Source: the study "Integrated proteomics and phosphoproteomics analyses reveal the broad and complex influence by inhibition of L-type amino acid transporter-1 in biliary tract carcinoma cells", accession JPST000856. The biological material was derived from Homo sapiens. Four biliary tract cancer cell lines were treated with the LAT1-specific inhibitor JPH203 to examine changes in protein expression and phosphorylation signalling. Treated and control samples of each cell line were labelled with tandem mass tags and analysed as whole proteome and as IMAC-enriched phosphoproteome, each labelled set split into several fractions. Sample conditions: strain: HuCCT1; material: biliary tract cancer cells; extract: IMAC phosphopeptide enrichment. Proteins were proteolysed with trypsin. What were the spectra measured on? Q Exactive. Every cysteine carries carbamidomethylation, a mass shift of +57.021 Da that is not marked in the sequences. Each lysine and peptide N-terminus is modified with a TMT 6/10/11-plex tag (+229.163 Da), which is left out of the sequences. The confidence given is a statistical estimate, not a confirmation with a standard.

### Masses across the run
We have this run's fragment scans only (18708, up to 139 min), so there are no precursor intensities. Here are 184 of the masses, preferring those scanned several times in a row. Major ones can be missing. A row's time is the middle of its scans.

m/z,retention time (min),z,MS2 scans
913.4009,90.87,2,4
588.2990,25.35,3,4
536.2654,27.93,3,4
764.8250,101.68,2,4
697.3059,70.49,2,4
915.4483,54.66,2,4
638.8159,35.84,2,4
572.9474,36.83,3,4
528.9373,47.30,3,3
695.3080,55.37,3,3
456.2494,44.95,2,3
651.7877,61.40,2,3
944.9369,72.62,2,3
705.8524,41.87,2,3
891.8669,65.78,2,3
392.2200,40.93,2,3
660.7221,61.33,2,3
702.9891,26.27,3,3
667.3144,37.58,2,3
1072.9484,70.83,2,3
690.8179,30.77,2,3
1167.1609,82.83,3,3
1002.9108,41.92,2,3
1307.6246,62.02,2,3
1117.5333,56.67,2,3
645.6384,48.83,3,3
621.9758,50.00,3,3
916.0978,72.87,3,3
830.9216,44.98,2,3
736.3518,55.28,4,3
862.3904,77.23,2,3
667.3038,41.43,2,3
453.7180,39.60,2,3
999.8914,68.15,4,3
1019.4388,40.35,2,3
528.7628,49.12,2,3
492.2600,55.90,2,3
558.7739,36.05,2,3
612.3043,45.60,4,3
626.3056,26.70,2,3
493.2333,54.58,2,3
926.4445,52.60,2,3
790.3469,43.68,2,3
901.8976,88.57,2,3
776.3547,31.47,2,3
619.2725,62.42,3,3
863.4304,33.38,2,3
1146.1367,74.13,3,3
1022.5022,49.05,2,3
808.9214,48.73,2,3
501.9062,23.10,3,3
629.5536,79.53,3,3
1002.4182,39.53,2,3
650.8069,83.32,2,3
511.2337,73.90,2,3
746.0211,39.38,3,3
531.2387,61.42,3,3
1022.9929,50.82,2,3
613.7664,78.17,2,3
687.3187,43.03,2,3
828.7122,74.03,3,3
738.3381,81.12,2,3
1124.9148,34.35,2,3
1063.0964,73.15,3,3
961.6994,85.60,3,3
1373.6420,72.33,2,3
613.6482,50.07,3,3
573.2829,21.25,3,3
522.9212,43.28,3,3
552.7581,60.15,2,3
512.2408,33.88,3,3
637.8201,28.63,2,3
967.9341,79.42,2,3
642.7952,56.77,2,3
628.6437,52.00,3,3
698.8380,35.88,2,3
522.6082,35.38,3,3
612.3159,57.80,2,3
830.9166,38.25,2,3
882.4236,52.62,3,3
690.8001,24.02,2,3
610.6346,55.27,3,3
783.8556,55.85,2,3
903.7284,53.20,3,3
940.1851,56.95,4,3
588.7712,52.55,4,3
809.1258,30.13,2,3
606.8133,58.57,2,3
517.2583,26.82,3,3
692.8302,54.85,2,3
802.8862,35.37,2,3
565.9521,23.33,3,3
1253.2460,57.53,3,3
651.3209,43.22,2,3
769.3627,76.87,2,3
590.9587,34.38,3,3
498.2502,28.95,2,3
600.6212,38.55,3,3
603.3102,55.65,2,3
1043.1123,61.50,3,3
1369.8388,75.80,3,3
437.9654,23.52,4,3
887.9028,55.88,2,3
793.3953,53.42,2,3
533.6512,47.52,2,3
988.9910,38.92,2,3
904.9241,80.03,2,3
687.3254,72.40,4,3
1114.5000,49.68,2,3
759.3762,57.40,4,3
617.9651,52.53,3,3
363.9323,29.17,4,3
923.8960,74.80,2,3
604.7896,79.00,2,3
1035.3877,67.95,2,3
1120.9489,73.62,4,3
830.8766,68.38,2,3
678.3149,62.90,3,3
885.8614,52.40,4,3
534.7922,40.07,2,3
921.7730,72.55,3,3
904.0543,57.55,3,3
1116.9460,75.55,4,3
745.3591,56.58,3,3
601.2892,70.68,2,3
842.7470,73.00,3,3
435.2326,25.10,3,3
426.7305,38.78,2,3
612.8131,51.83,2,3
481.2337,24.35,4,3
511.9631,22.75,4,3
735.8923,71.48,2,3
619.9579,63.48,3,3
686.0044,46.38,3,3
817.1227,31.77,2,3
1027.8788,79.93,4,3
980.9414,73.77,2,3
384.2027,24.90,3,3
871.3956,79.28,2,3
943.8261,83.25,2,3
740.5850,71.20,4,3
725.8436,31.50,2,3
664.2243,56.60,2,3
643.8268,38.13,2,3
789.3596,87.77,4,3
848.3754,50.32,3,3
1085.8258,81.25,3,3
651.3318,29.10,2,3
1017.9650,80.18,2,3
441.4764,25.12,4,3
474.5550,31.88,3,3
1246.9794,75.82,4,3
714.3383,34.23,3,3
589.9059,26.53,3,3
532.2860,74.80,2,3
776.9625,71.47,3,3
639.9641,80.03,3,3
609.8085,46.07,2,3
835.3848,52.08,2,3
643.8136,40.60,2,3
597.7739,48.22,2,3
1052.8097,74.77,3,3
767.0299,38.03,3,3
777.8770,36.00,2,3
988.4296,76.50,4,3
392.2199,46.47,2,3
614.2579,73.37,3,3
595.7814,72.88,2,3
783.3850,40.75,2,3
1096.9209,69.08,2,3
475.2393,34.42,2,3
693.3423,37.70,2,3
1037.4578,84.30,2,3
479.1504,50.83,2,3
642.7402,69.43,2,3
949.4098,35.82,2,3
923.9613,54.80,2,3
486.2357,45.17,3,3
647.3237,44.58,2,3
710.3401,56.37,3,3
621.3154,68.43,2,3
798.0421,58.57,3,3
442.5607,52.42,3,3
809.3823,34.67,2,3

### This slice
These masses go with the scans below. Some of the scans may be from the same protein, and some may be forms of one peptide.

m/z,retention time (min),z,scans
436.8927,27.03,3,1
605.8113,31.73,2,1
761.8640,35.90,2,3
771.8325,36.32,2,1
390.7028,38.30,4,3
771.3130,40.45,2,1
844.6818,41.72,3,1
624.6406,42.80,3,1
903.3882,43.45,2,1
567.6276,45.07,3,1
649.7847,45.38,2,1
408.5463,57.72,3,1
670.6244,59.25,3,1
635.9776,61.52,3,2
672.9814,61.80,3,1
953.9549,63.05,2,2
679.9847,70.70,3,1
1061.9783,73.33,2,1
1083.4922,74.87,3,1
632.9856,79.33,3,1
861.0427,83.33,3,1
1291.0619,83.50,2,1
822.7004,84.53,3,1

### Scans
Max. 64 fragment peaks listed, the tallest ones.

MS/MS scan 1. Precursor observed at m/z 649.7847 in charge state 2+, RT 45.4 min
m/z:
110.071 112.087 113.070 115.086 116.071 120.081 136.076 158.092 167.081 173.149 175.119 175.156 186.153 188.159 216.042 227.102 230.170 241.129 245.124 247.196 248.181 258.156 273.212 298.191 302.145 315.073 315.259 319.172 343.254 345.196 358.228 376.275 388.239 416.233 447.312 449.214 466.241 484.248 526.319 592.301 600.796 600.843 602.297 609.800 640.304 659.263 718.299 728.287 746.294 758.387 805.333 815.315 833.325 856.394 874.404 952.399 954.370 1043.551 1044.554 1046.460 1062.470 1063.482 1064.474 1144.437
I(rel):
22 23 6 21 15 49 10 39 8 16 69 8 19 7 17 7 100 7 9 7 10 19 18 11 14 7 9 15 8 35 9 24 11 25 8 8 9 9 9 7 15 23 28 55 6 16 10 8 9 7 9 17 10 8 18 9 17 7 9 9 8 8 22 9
Fragment matches: 175.119 -> y1+; 319.172 -> y3+; 466.241 -> y4+; 640.304 -> y6+; 954.370 -> y8+; 345.196 -> b1+; 416.233 -> b2+; 659.263 -> b3+; 746.294 -> b4+; 833.325 -> b5+; 158.092 -> y1-NH3+; 245.124 -> y2-NH3+; 302.145 -> y3-NH3+; 449.214 -> y4-NH3+; 728.287 -> b4-H2O+; 815.315 -> b5-H2O+; 388.239 -> a2+; 718.299 -> a4+; 805.333 -> a5+; 600.796 -> prec-H3PO4++; 112.087 -> immonium R-NH3; 120.081 -> immonium F; 136.076 -> immonium Y; 216.042 -> immonium Y(ph); 230.170 -> intact tag
Peptide: DAY[Phospho]SSFGSR (prob. 0.99)

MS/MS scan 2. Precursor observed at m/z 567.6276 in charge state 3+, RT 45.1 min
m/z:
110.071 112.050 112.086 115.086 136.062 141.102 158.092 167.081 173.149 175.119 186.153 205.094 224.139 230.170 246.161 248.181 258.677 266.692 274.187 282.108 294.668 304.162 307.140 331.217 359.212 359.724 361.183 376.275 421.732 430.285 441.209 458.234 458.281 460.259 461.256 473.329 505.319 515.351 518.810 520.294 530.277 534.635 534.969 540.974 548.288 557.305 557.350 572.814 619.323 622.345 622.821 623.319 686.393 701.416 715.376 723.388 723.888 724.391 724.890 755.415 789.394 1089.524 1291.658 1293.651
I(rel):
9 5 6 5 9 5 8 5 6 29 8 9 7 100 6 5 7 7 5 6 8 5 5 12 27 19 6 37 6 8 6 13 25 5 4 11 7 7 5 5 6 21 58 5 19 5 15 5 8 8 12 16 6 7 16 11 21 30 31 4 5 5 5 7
Fragment matches: 376.275 -> y1+; 266.692 -> y2++; 331.217 -> y3++; 359.724 -> y4++; 359.212 -> b1+; 458.281 -> b2+; 557.350 -> b3+; 686.393 -> b4+; 515.351 -> y2-NH3+; 701.416 -> y4-NH3+; 572.814 -> y8-H3PO4++; 622.345 -> y9-H3PO4++; 755.415 -> b5-H3PO4+; 430.285 -> a2+; 534.635 -> prec-H3PO4+++; 112.086 -> immonium R-NH3; 230.170 -> intact tag; 534.969 -> prec-H3PO4+++ iso1
Peptide: EVVES[Phospho]EGERK picked at isotope +1 (prob. 0.99)

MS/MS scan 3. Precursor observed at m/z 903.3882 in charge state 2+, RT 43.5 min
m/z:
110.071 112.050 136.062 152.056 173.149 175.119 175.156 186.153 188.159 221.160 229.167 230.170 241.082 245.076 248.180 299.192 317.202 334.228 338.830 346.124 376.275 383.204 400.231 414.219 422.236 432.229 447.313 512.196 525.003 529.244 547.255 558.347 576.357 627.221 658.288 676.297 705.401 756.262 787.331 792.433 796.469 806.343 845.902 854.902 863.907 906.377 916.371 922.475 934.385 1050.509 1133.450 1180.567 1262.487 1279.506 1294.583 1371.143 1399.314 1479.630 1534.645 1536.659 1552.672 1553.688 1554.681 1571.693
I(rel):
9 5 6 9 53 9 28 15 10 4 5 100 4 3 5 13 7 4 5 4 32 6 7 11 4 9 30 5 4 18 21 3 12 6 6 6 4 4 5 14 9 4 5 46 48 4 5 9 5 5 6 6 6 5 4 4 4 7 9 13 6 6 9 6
Fragment matches: 376.275 -> y1+; 447.313 -> y2+; 576.357 -> y3+; 705.401 -> y4+; 792.433 -> y5+; 1050.509 -> y7+; 1294.583 -> y9+; 512.196 -> b2+; 627.221 -> b3+; 756.262 -> b4+; 558.347 -> y3-H2O+; 414.219 -> b2-H3PO4+; 529.244 -> b3-H3PO4+; 658.288 -> b4-H3PO4+; 787.331 -> b5-H3PO4+; 916.371 -> b6-H3PO4+; 346.124 -> internal EES; 230.170 -> intact tag
Peptide: S[Phospho]DDEEESEEAK (prob. 0.99)

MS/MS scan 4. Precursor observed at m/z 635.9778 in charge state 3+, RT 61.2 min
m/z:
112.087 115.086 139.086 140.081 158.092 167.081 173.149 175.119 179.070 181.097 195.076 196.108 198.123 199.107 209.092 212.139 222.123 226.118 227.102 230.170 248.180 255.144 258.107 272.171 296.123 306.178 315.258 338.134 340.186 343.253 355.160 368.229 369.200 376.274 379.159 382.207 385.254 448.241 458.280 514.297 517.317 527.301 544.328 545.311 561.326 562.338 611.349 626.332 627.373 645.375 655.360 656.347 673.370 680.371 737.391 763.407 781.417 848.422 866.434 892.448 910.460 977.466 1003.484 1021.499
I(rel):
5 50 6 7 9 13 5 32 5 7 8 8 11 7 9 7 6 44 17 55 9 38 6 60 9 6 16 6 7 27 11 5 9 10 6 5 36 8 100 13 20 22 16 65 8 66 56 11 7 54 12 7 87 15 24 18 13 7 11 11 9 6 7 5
Fragment matches: 175.119 -> y1+; 272.171 -> y2+; 385.254 -> y3+; 514.297 -> y4+; 611.349 -> y5+; 306.178 -> y5++; 343.253 -> b1+; 458.280 -> b2+; 545.311 -> b3+; 673.370 -> b4+; 158.092 -> y1-NH3+; 255.144 -> y2-NH3+; 368.229 -> y3-NH3+; 680.371 -> y6-H3PO4+; 781.417 -> y7-H3PO4+; 910.460 -> y8-H3PO4+; 527.301 -> b3-H2O+; 655.360 -> b4-H2O+; 656.347 -> b4-NH3+; 315.258 -> a1+; 517.317 -> a3+; 645.375 -> a4+; 198.123 -> internal QP-CO; 199.107 -> internal PE-CO; 209.092 -> internal PE-H2O; 226.118 -> internal QP; 227.102 -> internal PE; 258.107 -> internal QE; 340.186 -> internal PEL; 355.160 -> internal PQE; 112.087 -> immonium R-NH3; 230.170 -> intact tag
Peptide: LDSQPQETS[Phospho]PELPR (prob. 0.95)

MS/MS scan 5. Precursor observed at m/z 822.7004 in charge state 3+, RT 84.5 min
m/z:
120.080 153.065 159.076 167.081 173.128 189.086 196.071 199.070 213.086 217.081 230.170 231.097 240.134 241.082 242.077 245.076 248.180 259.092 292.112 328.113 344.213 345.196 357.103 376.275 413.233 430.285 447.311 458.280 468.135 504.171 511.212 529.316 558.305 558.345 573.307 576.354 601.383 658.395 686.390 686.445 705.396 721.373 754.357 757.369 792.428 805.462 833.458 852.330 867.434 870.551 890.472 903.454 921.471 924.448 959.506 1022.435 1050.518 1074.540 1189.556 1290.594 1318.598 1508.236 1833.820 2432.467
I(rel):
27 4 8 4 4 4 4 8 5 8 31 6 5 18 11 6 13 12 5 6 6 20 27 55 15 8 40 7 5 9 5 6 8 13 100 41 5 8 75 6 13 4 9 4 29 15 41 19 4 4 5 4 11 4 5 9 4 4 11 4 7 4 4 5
Against scan 3, this peptide measures about 660.32 Da heavier. The peaks in common include scan 3's y1+, y2+, y3+, y4+, y5+ and y7+.
Fragment matches: 376.275 -> y1+; 447.311 -> y2+; 576.354 -> y3+; 705.396 -> y4+; 792.428 -> y5+; 921.471 -> y6+; 1050.518 -> y7+; 345.196 -> b1+; 458.280 -> b2+; 573.307 -> b3+; 686.390 -> b4+; 833.458 -> b5+; 890.472 -> b6+; 558.345 -> y3-H2O+; 903.454 -> y6-H2O+; 959.506 -> b7-H3PO4+; 1189.556 -> b9-H3PO4+; 1318.598 -> b10-H3PO4+; 430.285 -> a2+; 658.395 -> a4+; 805.462 -> a5+; 189.086 -> internal ES-CO; 199.070 -> internal ES-H2O; 217.081 -> internal ES; 231.097 -> internal EE-CO; 241.082 -> internal EE-H2O; 245.076 -> internal DE; 259.092 -> internal EE; 120.080 -> immonium F; 230.170 -> intact tag
Peptide: DIDLFGS[Phospho]DDEEESEEAK (prob. 0.99)

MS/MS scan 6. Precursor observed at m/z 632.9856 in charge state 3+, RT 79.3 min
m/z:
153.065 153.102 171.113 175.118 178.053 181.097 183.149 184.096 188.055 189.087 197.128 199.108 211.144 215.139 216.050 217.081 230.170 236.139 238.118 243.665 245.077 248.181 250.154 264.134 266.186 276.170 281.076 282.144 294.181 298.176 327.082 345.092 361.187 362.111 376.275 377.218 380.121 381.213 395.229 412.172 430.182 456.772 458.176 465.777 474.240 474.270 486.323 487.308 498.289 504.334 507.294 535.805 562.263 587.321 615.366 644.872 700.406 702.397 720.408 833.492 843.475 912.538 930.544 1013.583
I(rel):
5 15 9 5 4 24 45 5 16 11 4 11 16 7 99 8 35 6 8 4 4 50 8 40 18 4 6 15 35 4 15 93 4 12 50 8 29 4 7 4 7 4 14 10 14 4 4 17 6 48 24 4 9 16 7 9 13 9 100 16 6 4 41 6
Fragment matches: -
Peptide: no reliable match

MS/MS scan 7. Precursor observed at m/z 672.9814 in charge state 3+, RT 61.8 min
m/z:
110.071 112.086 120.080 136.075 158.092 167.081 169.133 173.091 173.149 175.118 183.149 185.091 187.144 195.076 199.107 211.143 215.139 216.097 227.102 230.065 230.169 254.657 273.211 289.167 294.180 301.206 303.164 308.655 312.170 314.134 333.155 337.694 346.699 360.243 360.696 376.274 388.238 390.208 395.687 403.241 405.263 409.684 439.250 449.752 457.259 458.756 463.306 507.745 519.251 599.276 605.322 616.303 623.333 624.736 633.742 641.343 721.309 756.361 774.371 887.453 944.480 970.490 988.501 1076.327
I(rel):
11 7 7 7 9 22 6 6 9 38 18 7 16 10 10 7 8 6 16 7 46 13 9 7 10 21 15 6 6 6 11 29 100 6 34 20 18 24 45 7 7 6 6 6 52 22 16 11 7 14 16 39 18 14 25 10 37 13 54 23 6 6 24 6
Fragment matches: 175.118 -> y1+; 390.208 -> y3+; 519.251 -> y4+; 616.303 -> y5+; 308.655 -> y5++; 774.371 -> y7+; 887.453 -> y8+; 988.501 -> y9+; 301.206 -> b1+; 388.238 -> b2+; 158.092 -> y1-NH3+; 599.276 -> y5-NH3+; 756.361 -> y7-H2O+; 970.490 -> y9-H2O+; 457.259 -> b3-H3PO4+; 721.309 -> b5-H3PO4+; 273.211 -> a1+; 360.243 -> a2+; 314.134 -> internal PES; 112.086 -> immonium R-NH3; 230.169 -> intact tag
Peptide: ASS[Phospho]PS[Phospho]PLTIGTPESQR (prob. 0.98)

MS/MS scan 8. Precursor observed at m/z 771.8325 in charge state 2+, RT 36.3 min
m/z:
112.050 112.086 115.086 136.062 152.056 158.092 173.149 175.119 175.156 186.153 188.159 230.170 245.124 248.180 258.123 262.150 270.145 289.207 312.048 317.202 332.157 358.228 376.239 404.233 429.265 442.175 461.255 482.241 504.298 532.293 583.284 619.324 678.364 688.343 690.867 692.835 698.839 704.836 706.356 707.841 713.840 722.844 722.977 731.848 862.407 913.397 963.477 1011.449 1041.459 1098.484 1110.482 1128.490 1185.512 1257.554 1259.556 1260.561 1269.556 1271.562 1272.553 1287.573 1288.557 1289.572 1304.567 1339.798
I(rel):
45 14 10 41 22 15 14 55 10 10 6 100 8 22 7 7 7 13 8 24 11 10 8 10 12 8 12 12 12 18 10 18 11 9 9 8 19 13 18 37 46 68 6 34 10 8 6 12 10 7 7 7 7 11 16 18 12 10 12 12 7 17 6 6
Fragment matches: 175.119 -> y1+; 262.150 -> y2+; 583.284 -> y5+; 317.202 -> b1+; 404.233 -> b2+; 461.255 -> b3+; 532.293 -> b4+; 619.324 -> b5+; 706.356 -> b6+; 158.092 -> y1-NH3+; 245.124 -> y2-NH3+; 332.157 -> y3-NH3+; 913.397 -> y9-H3PO4+; 1041.459 -> y11-H3PO4+; 1128.490 -> y12-H3PO4+; 688.343 -> b6-H2O+; 862.407 -> b8-H3PO4+; 289.207 -> a1+; 376.239 -> a2+; 504.298 -> a4+; 678.364 -> a6+; 722.844 -> prec-H3PO4++; 112.086 -> immonium R-NH3; 230.170 -> intact tag
Peptide: SSGASSSS[Phospho]FSSSR (prob. 0.70); SSGASSS[Phospho]SFSSSR (prob. 0.25)

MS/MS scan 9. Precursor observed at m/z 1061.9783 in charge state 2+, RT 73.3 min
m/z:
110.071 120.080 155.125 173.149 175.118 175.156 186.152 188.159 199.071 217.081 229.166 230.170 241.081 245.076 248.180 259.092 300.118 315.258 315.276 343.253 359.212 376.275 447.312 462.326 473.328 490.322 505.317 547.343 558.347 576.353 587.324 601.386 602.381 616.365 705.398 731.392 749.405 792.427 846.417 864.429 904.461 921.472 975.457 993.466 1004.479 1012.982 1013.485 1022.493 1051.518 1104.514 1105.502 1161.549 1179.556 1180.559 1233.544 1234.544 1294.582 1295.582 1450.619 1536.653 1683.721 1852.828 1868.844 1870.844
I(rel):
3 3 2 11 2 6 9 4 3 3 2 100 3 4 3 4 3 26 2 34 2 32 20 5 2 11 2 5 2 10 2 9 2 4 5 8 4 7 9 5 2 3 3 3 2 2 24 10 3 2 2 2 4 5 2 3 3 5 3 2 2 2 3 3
Compared with scan 3, this peptide measures about 317.18 Da heavier. Shared peaks include that scan's y1+, y2+, y3+, y4+, y5+ and y9+.
Fragment matches: 376.275 -> y1+; 447.312 -> y2+; 576.353 -> y3+; 705.398 -> y4+; 792.427 -> y5+; 921.472 -> y6+; 1179.556 -> y8+; 1294.582 -> y9+; 343.253 -> b1+; 490.322 -> b2+; 547.343 -> b3+; 558.347 -> y3-H2O+; 1161.549 -> y8-H2O+; 616.365 -> b4-H3PO4+; 731.392 -> b5-H3PO4+; 846.417 -> b6-H3PO4+; 975.457 -> b7-H3PO4+; 1233.544 -> b9-H3PO4+; 315.258 -> a1+; 462.326 -> a2+; 1012.982 -> prec-H3PO4++; 199.071 -> internal ES-H2O; 217.081 -> internal ES; 241.081 -> internal EE-H2O; 245.076 -> internal DE; 259.092 -> internal EE; 120.080 -> immonium F; 230.170 -> intact tag; 1295.582 -> y9+ iso1
Peptide: LFGS[Phospho]DDEEESEEAK (prob. 0.99)

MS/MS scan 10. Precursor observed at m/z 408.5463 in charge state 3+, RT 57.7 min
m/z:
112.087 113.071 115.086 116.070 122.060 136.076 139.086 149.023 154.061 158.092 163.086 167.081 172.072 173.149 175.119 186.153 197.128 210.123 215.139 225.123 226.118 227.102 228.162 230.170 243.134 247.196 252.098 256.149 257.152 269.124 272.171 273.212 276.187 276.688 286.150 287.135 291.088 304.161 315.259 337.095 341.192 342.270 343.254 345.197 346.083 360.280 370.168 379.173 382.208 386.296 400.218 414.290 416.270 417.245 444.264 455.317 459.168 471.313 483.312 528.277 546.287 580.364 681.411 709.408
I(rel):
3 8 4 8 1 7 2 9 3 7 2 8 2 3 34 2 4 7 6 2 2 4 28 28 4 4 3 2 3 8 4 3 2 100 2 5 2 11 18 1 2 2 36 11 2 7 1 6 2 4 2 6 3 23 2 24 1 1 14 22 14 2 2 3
Fragment matches: 175.119 -> y1+; 304.161 -> y2+; 417.245 -> y3+; 546.287 -> y4+; 343.254 -> b1+; 414.290 -> b2+; 158.092 -> y1-NH3+; 286.150 -> y2-H2O+; 287.135 -> y2-NH3+; 400.218 -> y3-NH3+; 528.277 -> y4-H2O+; 483.312 -> b3-H3PO4+; 580.364 -> b4-H3PO4+; 709.408 -> b5-H3PO4+; 315.259 -> a1+; 386.296 -> a2+; 112.087 -> immonium R-NH3; 230.170 -> intact tag
Peptide: LAS[Phospho]PELER (prob. 0.99)

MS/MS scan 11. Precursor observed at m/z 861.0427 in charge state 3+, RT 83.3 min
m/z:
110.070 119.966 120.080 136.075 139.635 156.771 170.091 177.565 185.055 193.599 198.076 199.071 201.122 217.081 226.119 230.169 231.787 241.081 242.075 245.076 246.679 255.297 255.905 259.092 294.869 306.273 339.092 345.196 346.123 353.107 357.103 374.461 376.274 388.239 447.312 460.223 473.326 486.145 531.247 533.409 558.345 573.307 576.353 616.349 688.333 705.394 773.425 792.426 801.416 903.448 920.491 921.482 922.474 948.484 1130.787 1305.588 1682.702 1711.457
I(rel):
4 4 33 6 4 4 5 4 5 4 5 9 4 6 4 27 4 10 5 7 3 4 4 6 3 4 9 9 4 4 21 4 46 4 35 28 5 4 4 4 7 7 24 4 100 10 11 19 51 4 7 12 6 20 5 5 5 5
Compared with scan 5, this peptide measures about 115.03 Da heavier. Shared peaks include scan 5's b1+, y1+, y2+, y3+, y4+ and y5+. Moved by the same mass: that scan's b2+ to 573.307 (b3+ here), b3+ to 688.333 (b4+ here), b4+ to 801.416 (b5+ here), b5+ to 948.484 (b6+ here).
Fragment matches: 376.274 -> y1+; 447.312 -> y2+; 576.353 -> y3+; 705.394 -> y4+; 792.426 -> y5+; 345.196 -> b1+; 460.223 -> b2+; 573.307 -> b3+; 688.333 -> b4+; 801.416 -> b5+; 948.484 -> b6+; 558.345 -> y3-H2O+; 773.425 -> a5+; 920.491 -> a6+; 199.071 -> internal ES-H2O; 217.081 -> internal ES; 241.081 -> internal EE-H2O; 245.076 -> internal DE; 259.092 -> internal EE; 346.123 -> internal EES; 120.080 -> immonium F; 230.169 -> intact tag
Peptide: DDIDLFGS[Phospho]DDEEESEEAK (prob. 0.99)

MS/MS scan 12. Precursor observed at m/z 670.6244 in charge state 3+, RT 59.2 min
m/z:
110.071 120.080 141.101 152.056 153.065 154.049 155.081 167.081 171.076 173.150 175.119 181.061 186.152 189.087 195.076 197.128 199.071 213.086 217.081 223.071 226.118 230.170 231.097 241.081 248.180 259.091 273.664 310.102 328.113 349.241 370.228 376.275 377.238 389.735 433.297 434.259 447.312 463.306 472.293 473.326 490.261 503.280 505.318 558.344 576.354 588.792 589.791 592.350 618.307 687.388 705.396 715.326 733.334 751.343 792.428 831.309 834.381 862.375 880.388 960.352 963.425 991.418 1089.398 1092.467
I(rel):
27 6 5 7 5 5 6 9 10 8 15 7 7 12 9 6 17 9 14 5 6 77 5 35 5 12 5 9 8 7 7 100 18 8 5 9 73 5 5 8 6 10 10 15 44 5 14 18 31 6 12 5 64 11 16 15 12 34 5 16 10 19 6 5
Compared with scan 9, the neutral mass is about 113.09 Da lighter. Recurring here: scan 9's y1+, y2+, y3+, y4+ and y5+. Shifted by that mass: that scan's b2+ to 377.238 (b1+ here), b3+ to 434.259 (b2+ here).
Fragment matches: 376.275 -> y1+; 447.312 -> y2+; 576.354 -> y3+; 705.396 -> y4+; 792.428 -> y5+; 377.238 -> b1+; 434.259 -> b2+; 831.309 -> b5+; 960.352 -> b6+; 1089.398 -> b7+; 558.344 -> y3-H2O+; 687.388 -> y4-H2O+; 503.280 -> b3-H3PO4+; 618.307 -> b4-H3PO4+; 733.334 -> b5-H3PO4+; 862.375 -> b6-H3PO4+; 991.418 -> b7-H3PO4+; 349.241 -> a1+; 189.087 -> internal ES-CO; 199.071 -> internal ES-H2O; 217.081 -> internal ES; 231.097 -> internal EE-CO; 241.081 -> internal EE-H2O; 259.091 -> internal EE; 120.080 -> immonium F; 230.170 -> intact tag
Peptide: FGS[Phospho]DDEEESEEAK (prob. 0.99)

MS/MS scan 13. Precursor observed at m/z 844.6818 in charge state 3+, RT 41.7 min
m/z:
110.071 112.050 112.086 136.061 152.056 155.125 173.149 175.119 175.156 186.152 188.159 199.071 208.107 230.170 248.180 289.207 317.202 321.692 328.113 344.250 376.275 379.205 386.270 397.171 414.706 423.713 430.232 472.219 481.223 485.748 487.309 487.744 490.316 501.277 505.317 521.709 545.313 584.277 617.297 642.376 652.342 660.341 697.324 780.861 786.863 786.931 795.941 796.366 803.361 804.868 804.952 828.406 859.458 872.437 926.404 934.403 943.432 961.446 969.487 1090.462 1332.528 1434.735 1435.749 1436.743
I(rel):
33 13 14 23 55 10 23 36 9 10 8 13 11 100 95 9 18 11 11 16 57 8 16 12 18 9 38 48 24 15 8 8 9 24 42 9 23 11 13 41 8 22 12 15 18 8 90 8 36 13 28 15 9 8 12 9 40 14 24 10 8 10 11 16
Fragment matches: 376.275 -> y1+; 505.317 -> y2+; 642.376 -> y3+; 321.692 -> y3++; 379.205 -> y4++; 872.437 -> y5+; 969.487 -> y6+; 386.270 -> b1+; 487.309 -> y2-H2O+; 584.277 -> y8-H3PO4++; 697.324 -> y10-H3PO4++; 828.406 -> b5-H3PO4+; 414.706 -> b5-H3PO4++; 943.432 -> b6-H3PO4+; 472.219 -> b6-H3PO4++; 328.113 -> internal DDP; 110.071 -> immonium H; 112.086 -> immonium R-NH3; 230.170 -> intact tag
Peptide: RES[Phospho]EDDPES[Phospho]EPDDHEK (prob. 0.99)

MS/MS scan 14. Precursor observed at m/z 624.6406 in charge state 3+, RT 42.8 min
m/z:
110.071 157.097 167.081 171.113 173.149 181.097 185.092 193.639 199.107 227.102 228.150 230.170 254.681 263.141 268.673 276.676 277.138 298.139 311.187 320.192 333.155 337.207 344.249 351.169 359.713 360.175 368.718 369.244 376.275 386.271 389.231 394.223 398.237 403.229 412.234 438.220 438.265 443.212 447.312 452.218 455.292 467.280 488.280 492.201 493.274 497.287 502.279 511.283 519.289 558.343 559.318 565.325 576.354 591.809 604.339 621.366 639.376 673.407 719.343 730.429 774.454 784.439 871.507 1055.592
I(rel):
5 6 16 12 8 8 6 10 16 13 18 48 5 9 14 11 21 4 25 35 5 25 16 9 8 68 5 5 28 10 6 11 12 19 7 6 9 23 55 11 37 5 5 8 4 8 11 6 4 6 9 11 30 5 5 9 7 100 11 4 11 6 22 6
Fragment matches: 376.275 -> y1+; 447.312 -> y2+; 576.354 -> y3+; 673.407 -> y4+; 337.207 -> y4++; 774.454 -> y5+; 871.507 -> y6+; 386.271 -> b1+; 193.639 -> b1++; 277.138 -> b2++; 558.343 -> y3-H2O+; 519.289 -> y8-H3PO4++; 455.292 -> b2-H3PO4+; 228.150 -> b2-H3PO4++; 276.676 -> b3-H3PO4++; 639.376 -> b4-H3PO4+; 719.343 -> b4-H2O+; 320.192 -> b4-H3PO4++; 360.175 -> b4-H2O++; 368.718 -> b5-H3PO4++; 452.218 -> b6-H3PO4++; 492.201 -> b6-H2O++; 157.097 -> internal PS-CO; 167.081 -> internal PS-H2O; 171.113 -> internal PT-CO; 181.097 -> internal PT-H2O; 185.092 -> internal PS; 199.107 -> internal PT; 227.102 -> internal PE; 298.139 -> internal PEA; 230.170 -> intact tag
Peptide: RS[Phospho]PSPS[Phospho]PTPEAK (prob. 0.60); RS[Phospho]PS[Phospho]PSPTPEAK (prob. 0.35)

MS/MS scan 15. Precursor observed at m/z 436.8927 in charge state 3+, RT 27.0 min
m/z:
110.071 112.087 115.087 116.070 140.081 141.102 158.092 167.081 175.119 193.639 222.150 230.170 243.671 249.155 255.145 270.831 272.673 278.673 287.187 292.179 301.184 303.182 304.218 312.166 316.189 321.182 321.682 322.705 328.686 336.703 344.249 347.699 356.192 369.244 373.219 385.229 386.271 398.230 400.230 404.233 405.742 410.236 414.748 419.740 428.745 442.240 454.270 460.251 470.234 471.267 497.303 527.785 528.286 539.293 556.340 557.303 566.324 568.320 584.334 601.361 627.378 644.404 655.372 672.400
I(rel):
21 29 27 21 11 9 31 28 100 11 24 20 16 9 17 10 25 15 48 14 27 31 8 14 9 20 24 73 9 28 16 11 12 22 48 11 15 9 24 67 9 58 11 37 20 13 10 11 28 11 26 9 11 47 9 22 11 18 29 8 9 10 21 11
Fragment matches: 175.119 -> y1+; 373.219 -> y3+; 386.271 -> b1+; 193.639 -> b1++; 601.361 -> b3+; 301.184 -> b3++; 672.400 -> b4+; 336.703 -> b4++; 385.229 -> b5++; 158.092 -> y1-NH3+; 356.192 -> y3-NH3+; 442.240 -> y4-H3PO4+; 539.293 -> y5-H3PO4+; 497.303 -> b2-NH3+; 249.155 -> b2-NH3++; 584.334 -> b3-NH3+; 292.179 -> b3-H2O++; 655.372 -> b4-NH3+; 419.740 -> b6-H3PO4++; 644.404 -> a4+; 404.233 -> prec-H3PO4+++; 112.087 -> immonium R-NH3; 230.170 -> intact tag
Peptide: RQSAPS[Phospho]PTR (prob. 0.99)

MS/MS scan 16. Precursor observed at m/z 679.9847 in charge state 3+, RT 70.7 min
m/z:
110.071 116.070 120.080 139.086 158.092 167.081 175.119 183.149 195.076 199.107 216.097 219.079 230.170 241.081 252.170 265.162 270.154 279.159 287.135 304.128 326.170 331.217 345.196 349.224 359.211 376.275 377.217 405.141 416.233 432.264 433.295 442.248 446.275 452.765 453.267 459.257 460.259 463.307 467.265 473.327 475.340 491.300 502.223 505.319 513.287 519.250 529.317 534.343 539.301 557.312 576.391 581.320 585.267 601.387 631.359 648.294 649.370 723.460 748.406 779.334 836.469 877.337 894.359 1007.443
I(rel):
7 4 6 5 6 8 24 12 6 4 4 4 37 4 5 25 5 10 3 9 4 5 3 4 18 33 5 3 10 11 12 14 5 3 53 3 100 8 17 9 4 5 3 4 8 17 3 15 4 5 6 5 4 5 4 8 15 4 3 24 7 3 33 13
Fragment matches: 175.119 -> y1+; 519.250 -> y4+; 648.294 -> y5+; 779.334 -> y6+; 894.359 -> y7+; 1007.443 -> y8+; 359.211 -> b1+; 460.259 -> b2+; 557.312 -> b3+; 158.092 -> y1-NH3+; 287.135 -> y2-NH3+; 502.223 -> y4-NH3+; 877.337 -> y7-NH3+; 442.248 -> b2-H2O+; 539.301 -> b3-H2O+; 836.469 -> b6-H3PO4+; 331.217 -> a1+; 432.264 -> a2+; 529.317 -> a3+; 199.107 -> internal TP; 216.097 -> internal SQ; 326.170 -> internal PID; 230.170 -> intact tag
Peptide: ETPPLS[Phospho]PIDMESQER (prob. 0.99)

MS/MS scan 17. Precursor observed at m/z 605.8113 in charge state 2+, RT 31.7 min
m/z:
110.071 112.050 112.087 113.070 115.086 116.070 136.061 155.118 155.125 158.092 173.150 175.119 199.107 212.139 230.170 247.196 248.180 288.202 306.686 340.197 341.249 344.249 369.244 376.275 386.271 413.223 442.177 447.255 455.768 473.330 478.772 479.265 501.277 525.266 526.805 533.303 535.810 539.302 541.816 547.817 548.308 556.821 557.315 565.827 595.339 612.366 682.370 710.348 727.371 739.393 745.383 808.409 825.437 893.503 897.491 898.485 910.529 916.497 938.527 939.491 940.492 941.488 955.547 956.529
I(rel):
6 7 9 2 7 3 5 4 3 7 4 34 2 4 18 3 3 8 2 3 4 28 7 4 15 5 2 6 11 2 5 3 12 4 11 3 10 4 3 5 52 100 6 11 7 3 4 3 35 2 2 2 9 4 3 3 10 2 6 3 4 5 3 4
Fragment matches: 175.119 -> y1+; 288.202 -> y2+; 386.271 -> b1+; 612.366 -> b3+; 158.092 -> y1-NH3+; 501.277 -> y5-H3PO4+; 727.371 -> y7-H3PO4+; 595.339 -> b3-NH3+; 682.370 -> b4-NH3+; 739.393 -> b5-NH3+; 825.437 -> b6-H3PO4+; 413.223 -> b6-H3PO4++; 938.527 -> b7-H3PO4+; 556.821 -> prec-H3PO4++; 112.087 -> immonium R-NH3; 230.170 -> intact tag
Peptide: RPESGS[Phospho]IR (prob. 0.95)

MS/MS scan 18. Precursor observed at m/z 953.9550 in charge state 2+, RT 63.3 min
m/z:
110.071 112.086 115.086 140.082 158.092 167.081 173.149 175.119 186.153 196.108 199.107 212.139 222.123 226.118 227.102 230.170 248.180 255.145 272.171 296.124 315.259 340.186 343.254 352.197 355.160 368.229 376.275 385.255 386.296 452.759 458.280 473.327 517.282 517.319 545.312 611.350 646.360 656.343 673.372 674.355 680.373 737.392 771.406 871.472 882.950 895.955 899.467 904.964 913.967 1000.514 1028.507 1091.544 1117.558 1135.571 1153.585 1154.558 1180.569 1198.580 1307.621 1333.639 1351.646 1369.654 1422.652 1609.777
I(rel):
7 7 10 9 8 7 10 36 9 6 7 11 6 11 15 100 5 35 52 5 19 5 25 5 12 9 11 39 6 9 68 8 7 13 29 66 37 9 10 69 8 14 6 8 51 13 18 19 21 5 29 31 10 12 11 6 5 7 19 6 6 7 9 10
Fragment matches: 175.119 -> y1+; 272.171 -> y2+; 385.255 -> y3+; 611.350 -> y5+; 343.254 -> b1+; 458.280 -> b2+; 545.312 -> b3+; 673.372 -> b4+; 158.092 -> y1-NH3+; 255.145 -> y2-NH3+; 368.229 -> y3-NH3+; 680.373 -> y6-H3PO4+; 1135.571 -> y10-H3PO4+; 656.343 -> b4-NH3+; 315.259 -> a1+; 517.319 -> a3+; 340.186 -> internal PEL; 355.160 -> internal PQE; 112.086 -> immonium R-NH3; 230.170 -> intact tag
Peptide: LDSQPQETS[Phospho]PELPR picked at isotope +1 (prob. 0.85)

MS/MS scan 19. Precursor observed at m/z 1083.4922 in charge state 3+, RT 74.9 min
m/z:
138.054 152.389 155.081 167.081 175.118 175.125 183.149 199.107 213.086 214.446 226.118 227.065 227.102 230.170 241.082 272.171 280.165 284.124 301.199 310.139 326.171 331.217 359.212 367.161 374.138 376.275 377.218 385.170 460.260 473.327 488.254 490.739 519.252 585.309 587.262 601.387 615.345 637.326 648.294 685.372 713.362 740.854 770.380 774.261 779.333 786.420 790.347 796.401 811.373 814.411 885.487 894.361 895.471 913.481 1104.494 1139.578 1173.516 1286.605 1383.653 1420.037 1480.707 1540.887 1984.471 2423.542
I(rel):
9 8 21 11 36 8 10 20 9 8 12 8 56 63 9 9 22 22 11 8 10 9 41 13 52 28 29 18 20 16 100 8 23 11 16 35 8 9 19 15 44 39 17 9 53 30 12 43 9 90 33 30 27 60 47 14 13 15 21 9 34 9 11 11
Against scan 16, this peptide measures about 1210.52 Da heavier. Recurring here: scan 16's b1+, y1+, y4+, y5+, y6+ and y7+.
Fragment matches: 175.118 -> y1+; 519.252 -> y4+; 648.294 -> y5+; 779.333 -> y6+; 894.361 -> y7+; 1104.494 -> y9+; 359.212 -> b1+; 488.254 -> b2+; 585.309 -> b3+; 713.362 -> b4+; 814.411 -> b5+; 913.481 -> b6+; 1139.578 -> b8+; 1286.605 -> b9+; 1383.653 -> b10+; 1173.516 -> y10-H3PO4+; 587.262 -> y10-H3PO4++; 1480.707 -> y13-H3PO4+; 740.854 -> y13-H3PO4++; 796.401 -> b5-H2O+; 895.471 -> b6-H2O+; 331.217 -> a1+; 460.260 -> a2+; 685.372 -> a4+; 786.420 -> a5+; 885.487 -> a6+; 155.081 -> internal PG; 199.107 -> internal TP; 226.118 -> internal PQ; 227.102 -> internal EP; 284.124 -> internal PGE; 326.171 -> internal VPE; 374.138 -> internal PEM[Oxidation]; 385.170 -> internal PGET; 230.170 -> intact tag
Peptide: EEPQTVPEM[Oxidation]PGETPPLS[Phospho]PIDMESQER (prob. 0.99)

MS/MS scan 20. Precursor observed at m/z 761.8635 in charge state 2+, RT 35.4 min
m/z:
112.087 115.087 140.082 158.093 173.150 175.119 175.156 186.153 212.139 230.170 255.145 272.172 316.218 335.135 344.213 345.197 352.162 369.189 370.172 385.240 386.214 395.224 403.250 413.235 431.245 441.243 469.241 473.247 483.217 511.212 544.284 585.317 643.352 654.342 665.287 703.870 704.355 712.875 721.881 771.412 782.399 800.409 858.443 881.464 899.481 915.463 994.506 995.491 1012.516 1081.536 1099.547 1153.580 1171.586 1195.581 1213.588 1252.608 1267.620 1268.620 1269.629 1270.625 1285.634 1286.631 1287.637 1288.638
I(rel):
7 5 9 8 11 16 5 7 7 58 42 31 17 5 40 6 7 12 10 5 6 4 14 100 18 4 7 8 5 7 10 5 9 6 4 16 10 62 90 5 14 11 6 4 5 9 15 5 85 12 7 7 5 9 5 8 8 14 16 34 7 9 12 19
Fragment matches: 175.119 -> y1+; 272.172 -> y2+; 386.214 -> y3+; 473.247 -> y4+; 544.284 -> y5+; 643.352 -> y6+; 771.412 -> y7+; 858.443 -> y8+; 915.463 -> y9+; 1012.516 -> y10+; 344.213 -> b1+; 511.212 -> b2+; 665.287 -> b4+; 158.093 -> y1-NH3+; 255.145 -> y2-NH3+; 369.189 -> y3-NH3+; 994.506 -> y10-H2O+; 995.491 -> y10-NH3+; 1081.536 -> y11-H3PO4+; 413.235 -> b2-H3PO4+; 654.342 -> b5-H3PO4+; 782.399 -> b6-H3PO4+; 881.464 -> b7-H3PO4+; 1153.580 -> b10-H3PO4+; 316.218 -> a1+; 483.217 -> a2+; 712.875 -> prec-H3PO4++; 370.172 -> internal PGSQ; 469.241 -> internal PGSQV; 112.087 -> immonium R-NH3; 230.170 -> intact tag
Peptide: NS[Phospho]PGSQVASNPR (prob. 0.99)

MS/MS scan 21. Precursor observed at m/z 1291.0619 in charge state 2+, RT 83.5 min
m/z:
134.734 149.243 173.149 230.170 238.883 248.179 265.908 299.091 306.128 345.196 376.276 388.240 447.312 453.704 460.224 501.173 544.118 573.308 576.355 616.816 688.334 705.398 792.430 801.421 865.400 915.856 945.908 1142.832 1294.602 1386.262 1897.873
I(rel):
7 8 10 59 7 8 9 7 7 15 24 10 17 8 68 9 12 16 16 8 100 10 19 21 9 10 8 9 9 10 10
The same neutral mass as scan 11, at another charge and at about the same time. The peaks in common include that scan's b3+, b4+, b5+, y1+, y2+, y3+, y4+ and y5+.
Fragment matches: 376.276 -> y1+; 447.312 -> y2+; 576.355 -> y3+; 705.398 -> y4+; 792.430 -> y5+; 345.196 -> b1+; 460.224 -> b2+; 573.308 -> b3+; 688.334 -> b4+; 801.421 -> b5+; 230.170 -> intact tag
Peptide: DDIDLFGS[Phospho]DDEEESEEAK (prob. 0.98)

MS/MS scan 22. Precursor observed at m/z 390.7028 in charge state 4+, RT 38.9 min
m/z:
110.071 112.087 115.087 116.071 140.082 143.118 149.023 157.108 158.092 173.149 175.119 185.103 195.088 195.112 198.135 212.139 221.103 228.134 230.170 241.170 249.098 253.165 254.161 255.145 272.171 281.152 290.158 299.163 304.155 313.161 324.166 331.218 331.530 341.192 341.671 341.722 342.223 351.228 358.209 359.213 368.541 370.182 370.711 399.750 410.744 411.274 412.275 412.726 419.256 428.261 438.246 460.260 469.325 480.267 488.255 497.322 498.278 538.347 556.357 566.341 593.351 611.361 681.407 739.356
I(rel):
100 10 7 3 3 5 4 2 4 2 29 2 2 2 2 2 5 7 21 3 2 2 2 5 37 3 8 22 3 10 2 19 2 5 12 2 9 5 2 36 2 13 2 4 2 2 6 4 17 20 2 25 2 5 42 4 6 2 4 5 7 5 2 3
Fragment matches: 175.119 -> y1+; 272.171 -> y2+; 359.213 -> b1+; 488.255 -> b2+; 313.161 -> b3++; 341.671 -> b4++; 739.356 -> b5+; 370.182 -> b5++; 157.108 -> y1-H2O+; 158.092 -> y1-NH3+; 254.161 -> y2-H2O+; 255.145 -> y2-NH3+; 341.192 -> y3-H3PO4+; 419.256 -> y8-H3PO4++; 304.155 -> b3-H2O++; 331.218 -> a1+; 460.260 -> a2+; 195.088 -> internal HG; 228.134 -> internal GGL; 110.071 -> immonium H; 112.087 -> immonium R-NH3; 230.170 -> intact tag
Peptide: EEHGGLIRS[Phospho]PR (prob. 0.99)

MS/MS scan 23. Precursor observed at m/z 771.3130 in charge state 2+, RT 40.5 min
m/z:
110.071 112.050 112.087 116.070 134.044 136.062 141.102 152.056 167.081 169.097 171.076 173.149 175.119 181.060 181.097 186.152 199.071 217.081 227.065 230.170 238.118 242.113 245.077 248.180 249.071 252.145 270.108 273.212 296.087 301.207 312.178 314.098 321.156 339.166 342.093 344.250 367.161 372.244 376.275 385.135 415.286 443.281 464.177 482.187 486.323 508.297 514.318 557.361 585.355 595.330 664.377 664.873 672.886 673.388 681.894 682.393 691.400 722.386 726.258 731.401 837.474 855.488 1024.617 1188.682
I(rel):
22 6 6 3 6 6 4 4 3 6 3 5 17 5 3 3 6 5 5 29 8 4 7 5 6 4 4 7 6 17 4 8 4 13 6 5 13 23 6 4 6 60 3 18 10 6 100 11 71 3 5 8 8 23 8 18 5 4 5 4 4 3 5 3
Fragment matches: -
Peptide: no confident match

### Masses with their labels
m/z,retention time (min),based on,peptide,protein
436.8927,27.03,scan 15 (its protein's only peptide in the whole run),RQSAPS[Phospho]PTR,RAPGEF1 (rests on one peptide)
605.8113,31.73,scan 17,RPESGS[Phospho]IR,SRGAP2
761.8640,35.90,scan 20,NS[Phospho]PGSQVASNPR,XRN2
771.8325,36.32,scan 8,SSGASSSS[Phospho]FSSSR (site uncertain),DDX3X
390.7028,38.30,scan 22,EEHGGLIRS[Phospho]PR,U2AF2
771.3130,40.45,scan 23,unlabelled,-
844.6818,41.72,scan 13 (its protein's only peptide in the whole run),RES[Phospho]EDDPES[Phospho]EPDDHEK,GCFC2 (rests on one peptide)
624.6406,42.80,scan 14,RS[Phospho]PSPS[Phospho]PTPEAK (site uncertain),SMARCC2
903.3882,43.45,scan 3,S[Phospho]DDEEESEEAK,EEF1B2
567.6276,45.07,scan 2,EVVES[Phospho]EGERK picked at isotope +1,SMARCC2
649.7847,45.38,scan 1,DAY[Phospho]SSFGSR,DDX3X (or a close relative)
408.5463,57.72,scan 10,LAS[Phospho]PELER,JUN (or a close relative)
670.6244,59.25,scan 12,FGS[Phospho]DDEEESEEAK,EEF1B2
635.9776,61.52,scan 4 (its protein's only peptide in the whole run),LDSQPQETS[Phospho]PELPR,TRAFD1 (rests on one peptide)
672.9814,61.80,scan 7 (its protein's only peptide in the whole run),ASS[Phospho]PS[Phospho]PLTIGTPESQR,DCP1A (rests on one peptide)
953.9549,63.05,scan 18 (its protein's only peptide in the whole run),LDSQPQETS[Phospho]PELPR picked at isotope +1,TRAFD1 (rests on one peptide)
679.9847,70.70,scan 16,ETPPLS[Phospho]PIDMESQER,JUN
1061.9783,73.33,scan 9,LFGS[Phospho]DDEEESEEAK,EEF1B2
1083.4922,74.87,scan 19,EEPQTVPEM[Oxidation]PGETPPLS[Phospho]PIDMESQER,JUN
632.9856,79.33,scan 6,unlabelled,-
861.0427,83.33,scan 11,DDIDLFGS[Phospho]DDEEESEEAK,EEF1B2
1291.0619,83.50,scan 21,DDIDLFGS[Phospho]DDEEESEEAK,EEF1B2
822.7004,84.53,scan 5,DIDLFGS[Phospho]DDEEESEEAK,EEF1B2

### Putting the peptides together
- Scans 1 and 8: 2 peptides of ATP-dependent RNA helicase DDX3X (DDX3X, O00571). These scans cover residues 67-75 and 605-617 of its 662 residues. 1 of the peptides could also come from a close relative.
- Scans 2 and 14: 2 peptides of SWI/SNF complex subunit SMARCC2 (SMARCC2, Q8TAQ2). These scans cover residues 301-312 and 837-846 of its 1214 residues.
- Scans 3, 5, 9, 11, 12 and 21: 5 peptides of Elongation factor 1-beta (EEF1B2, P24534). These scans cover residues 99-116 of its 225 residues.
- Scans 10, 16 and 19: 3 peptides of Transcription factor Jun (JUN, P05412). These scans cover residues 71-78 and 227-252 of its 331 residues. 1 of the peptides could also come from a close relative.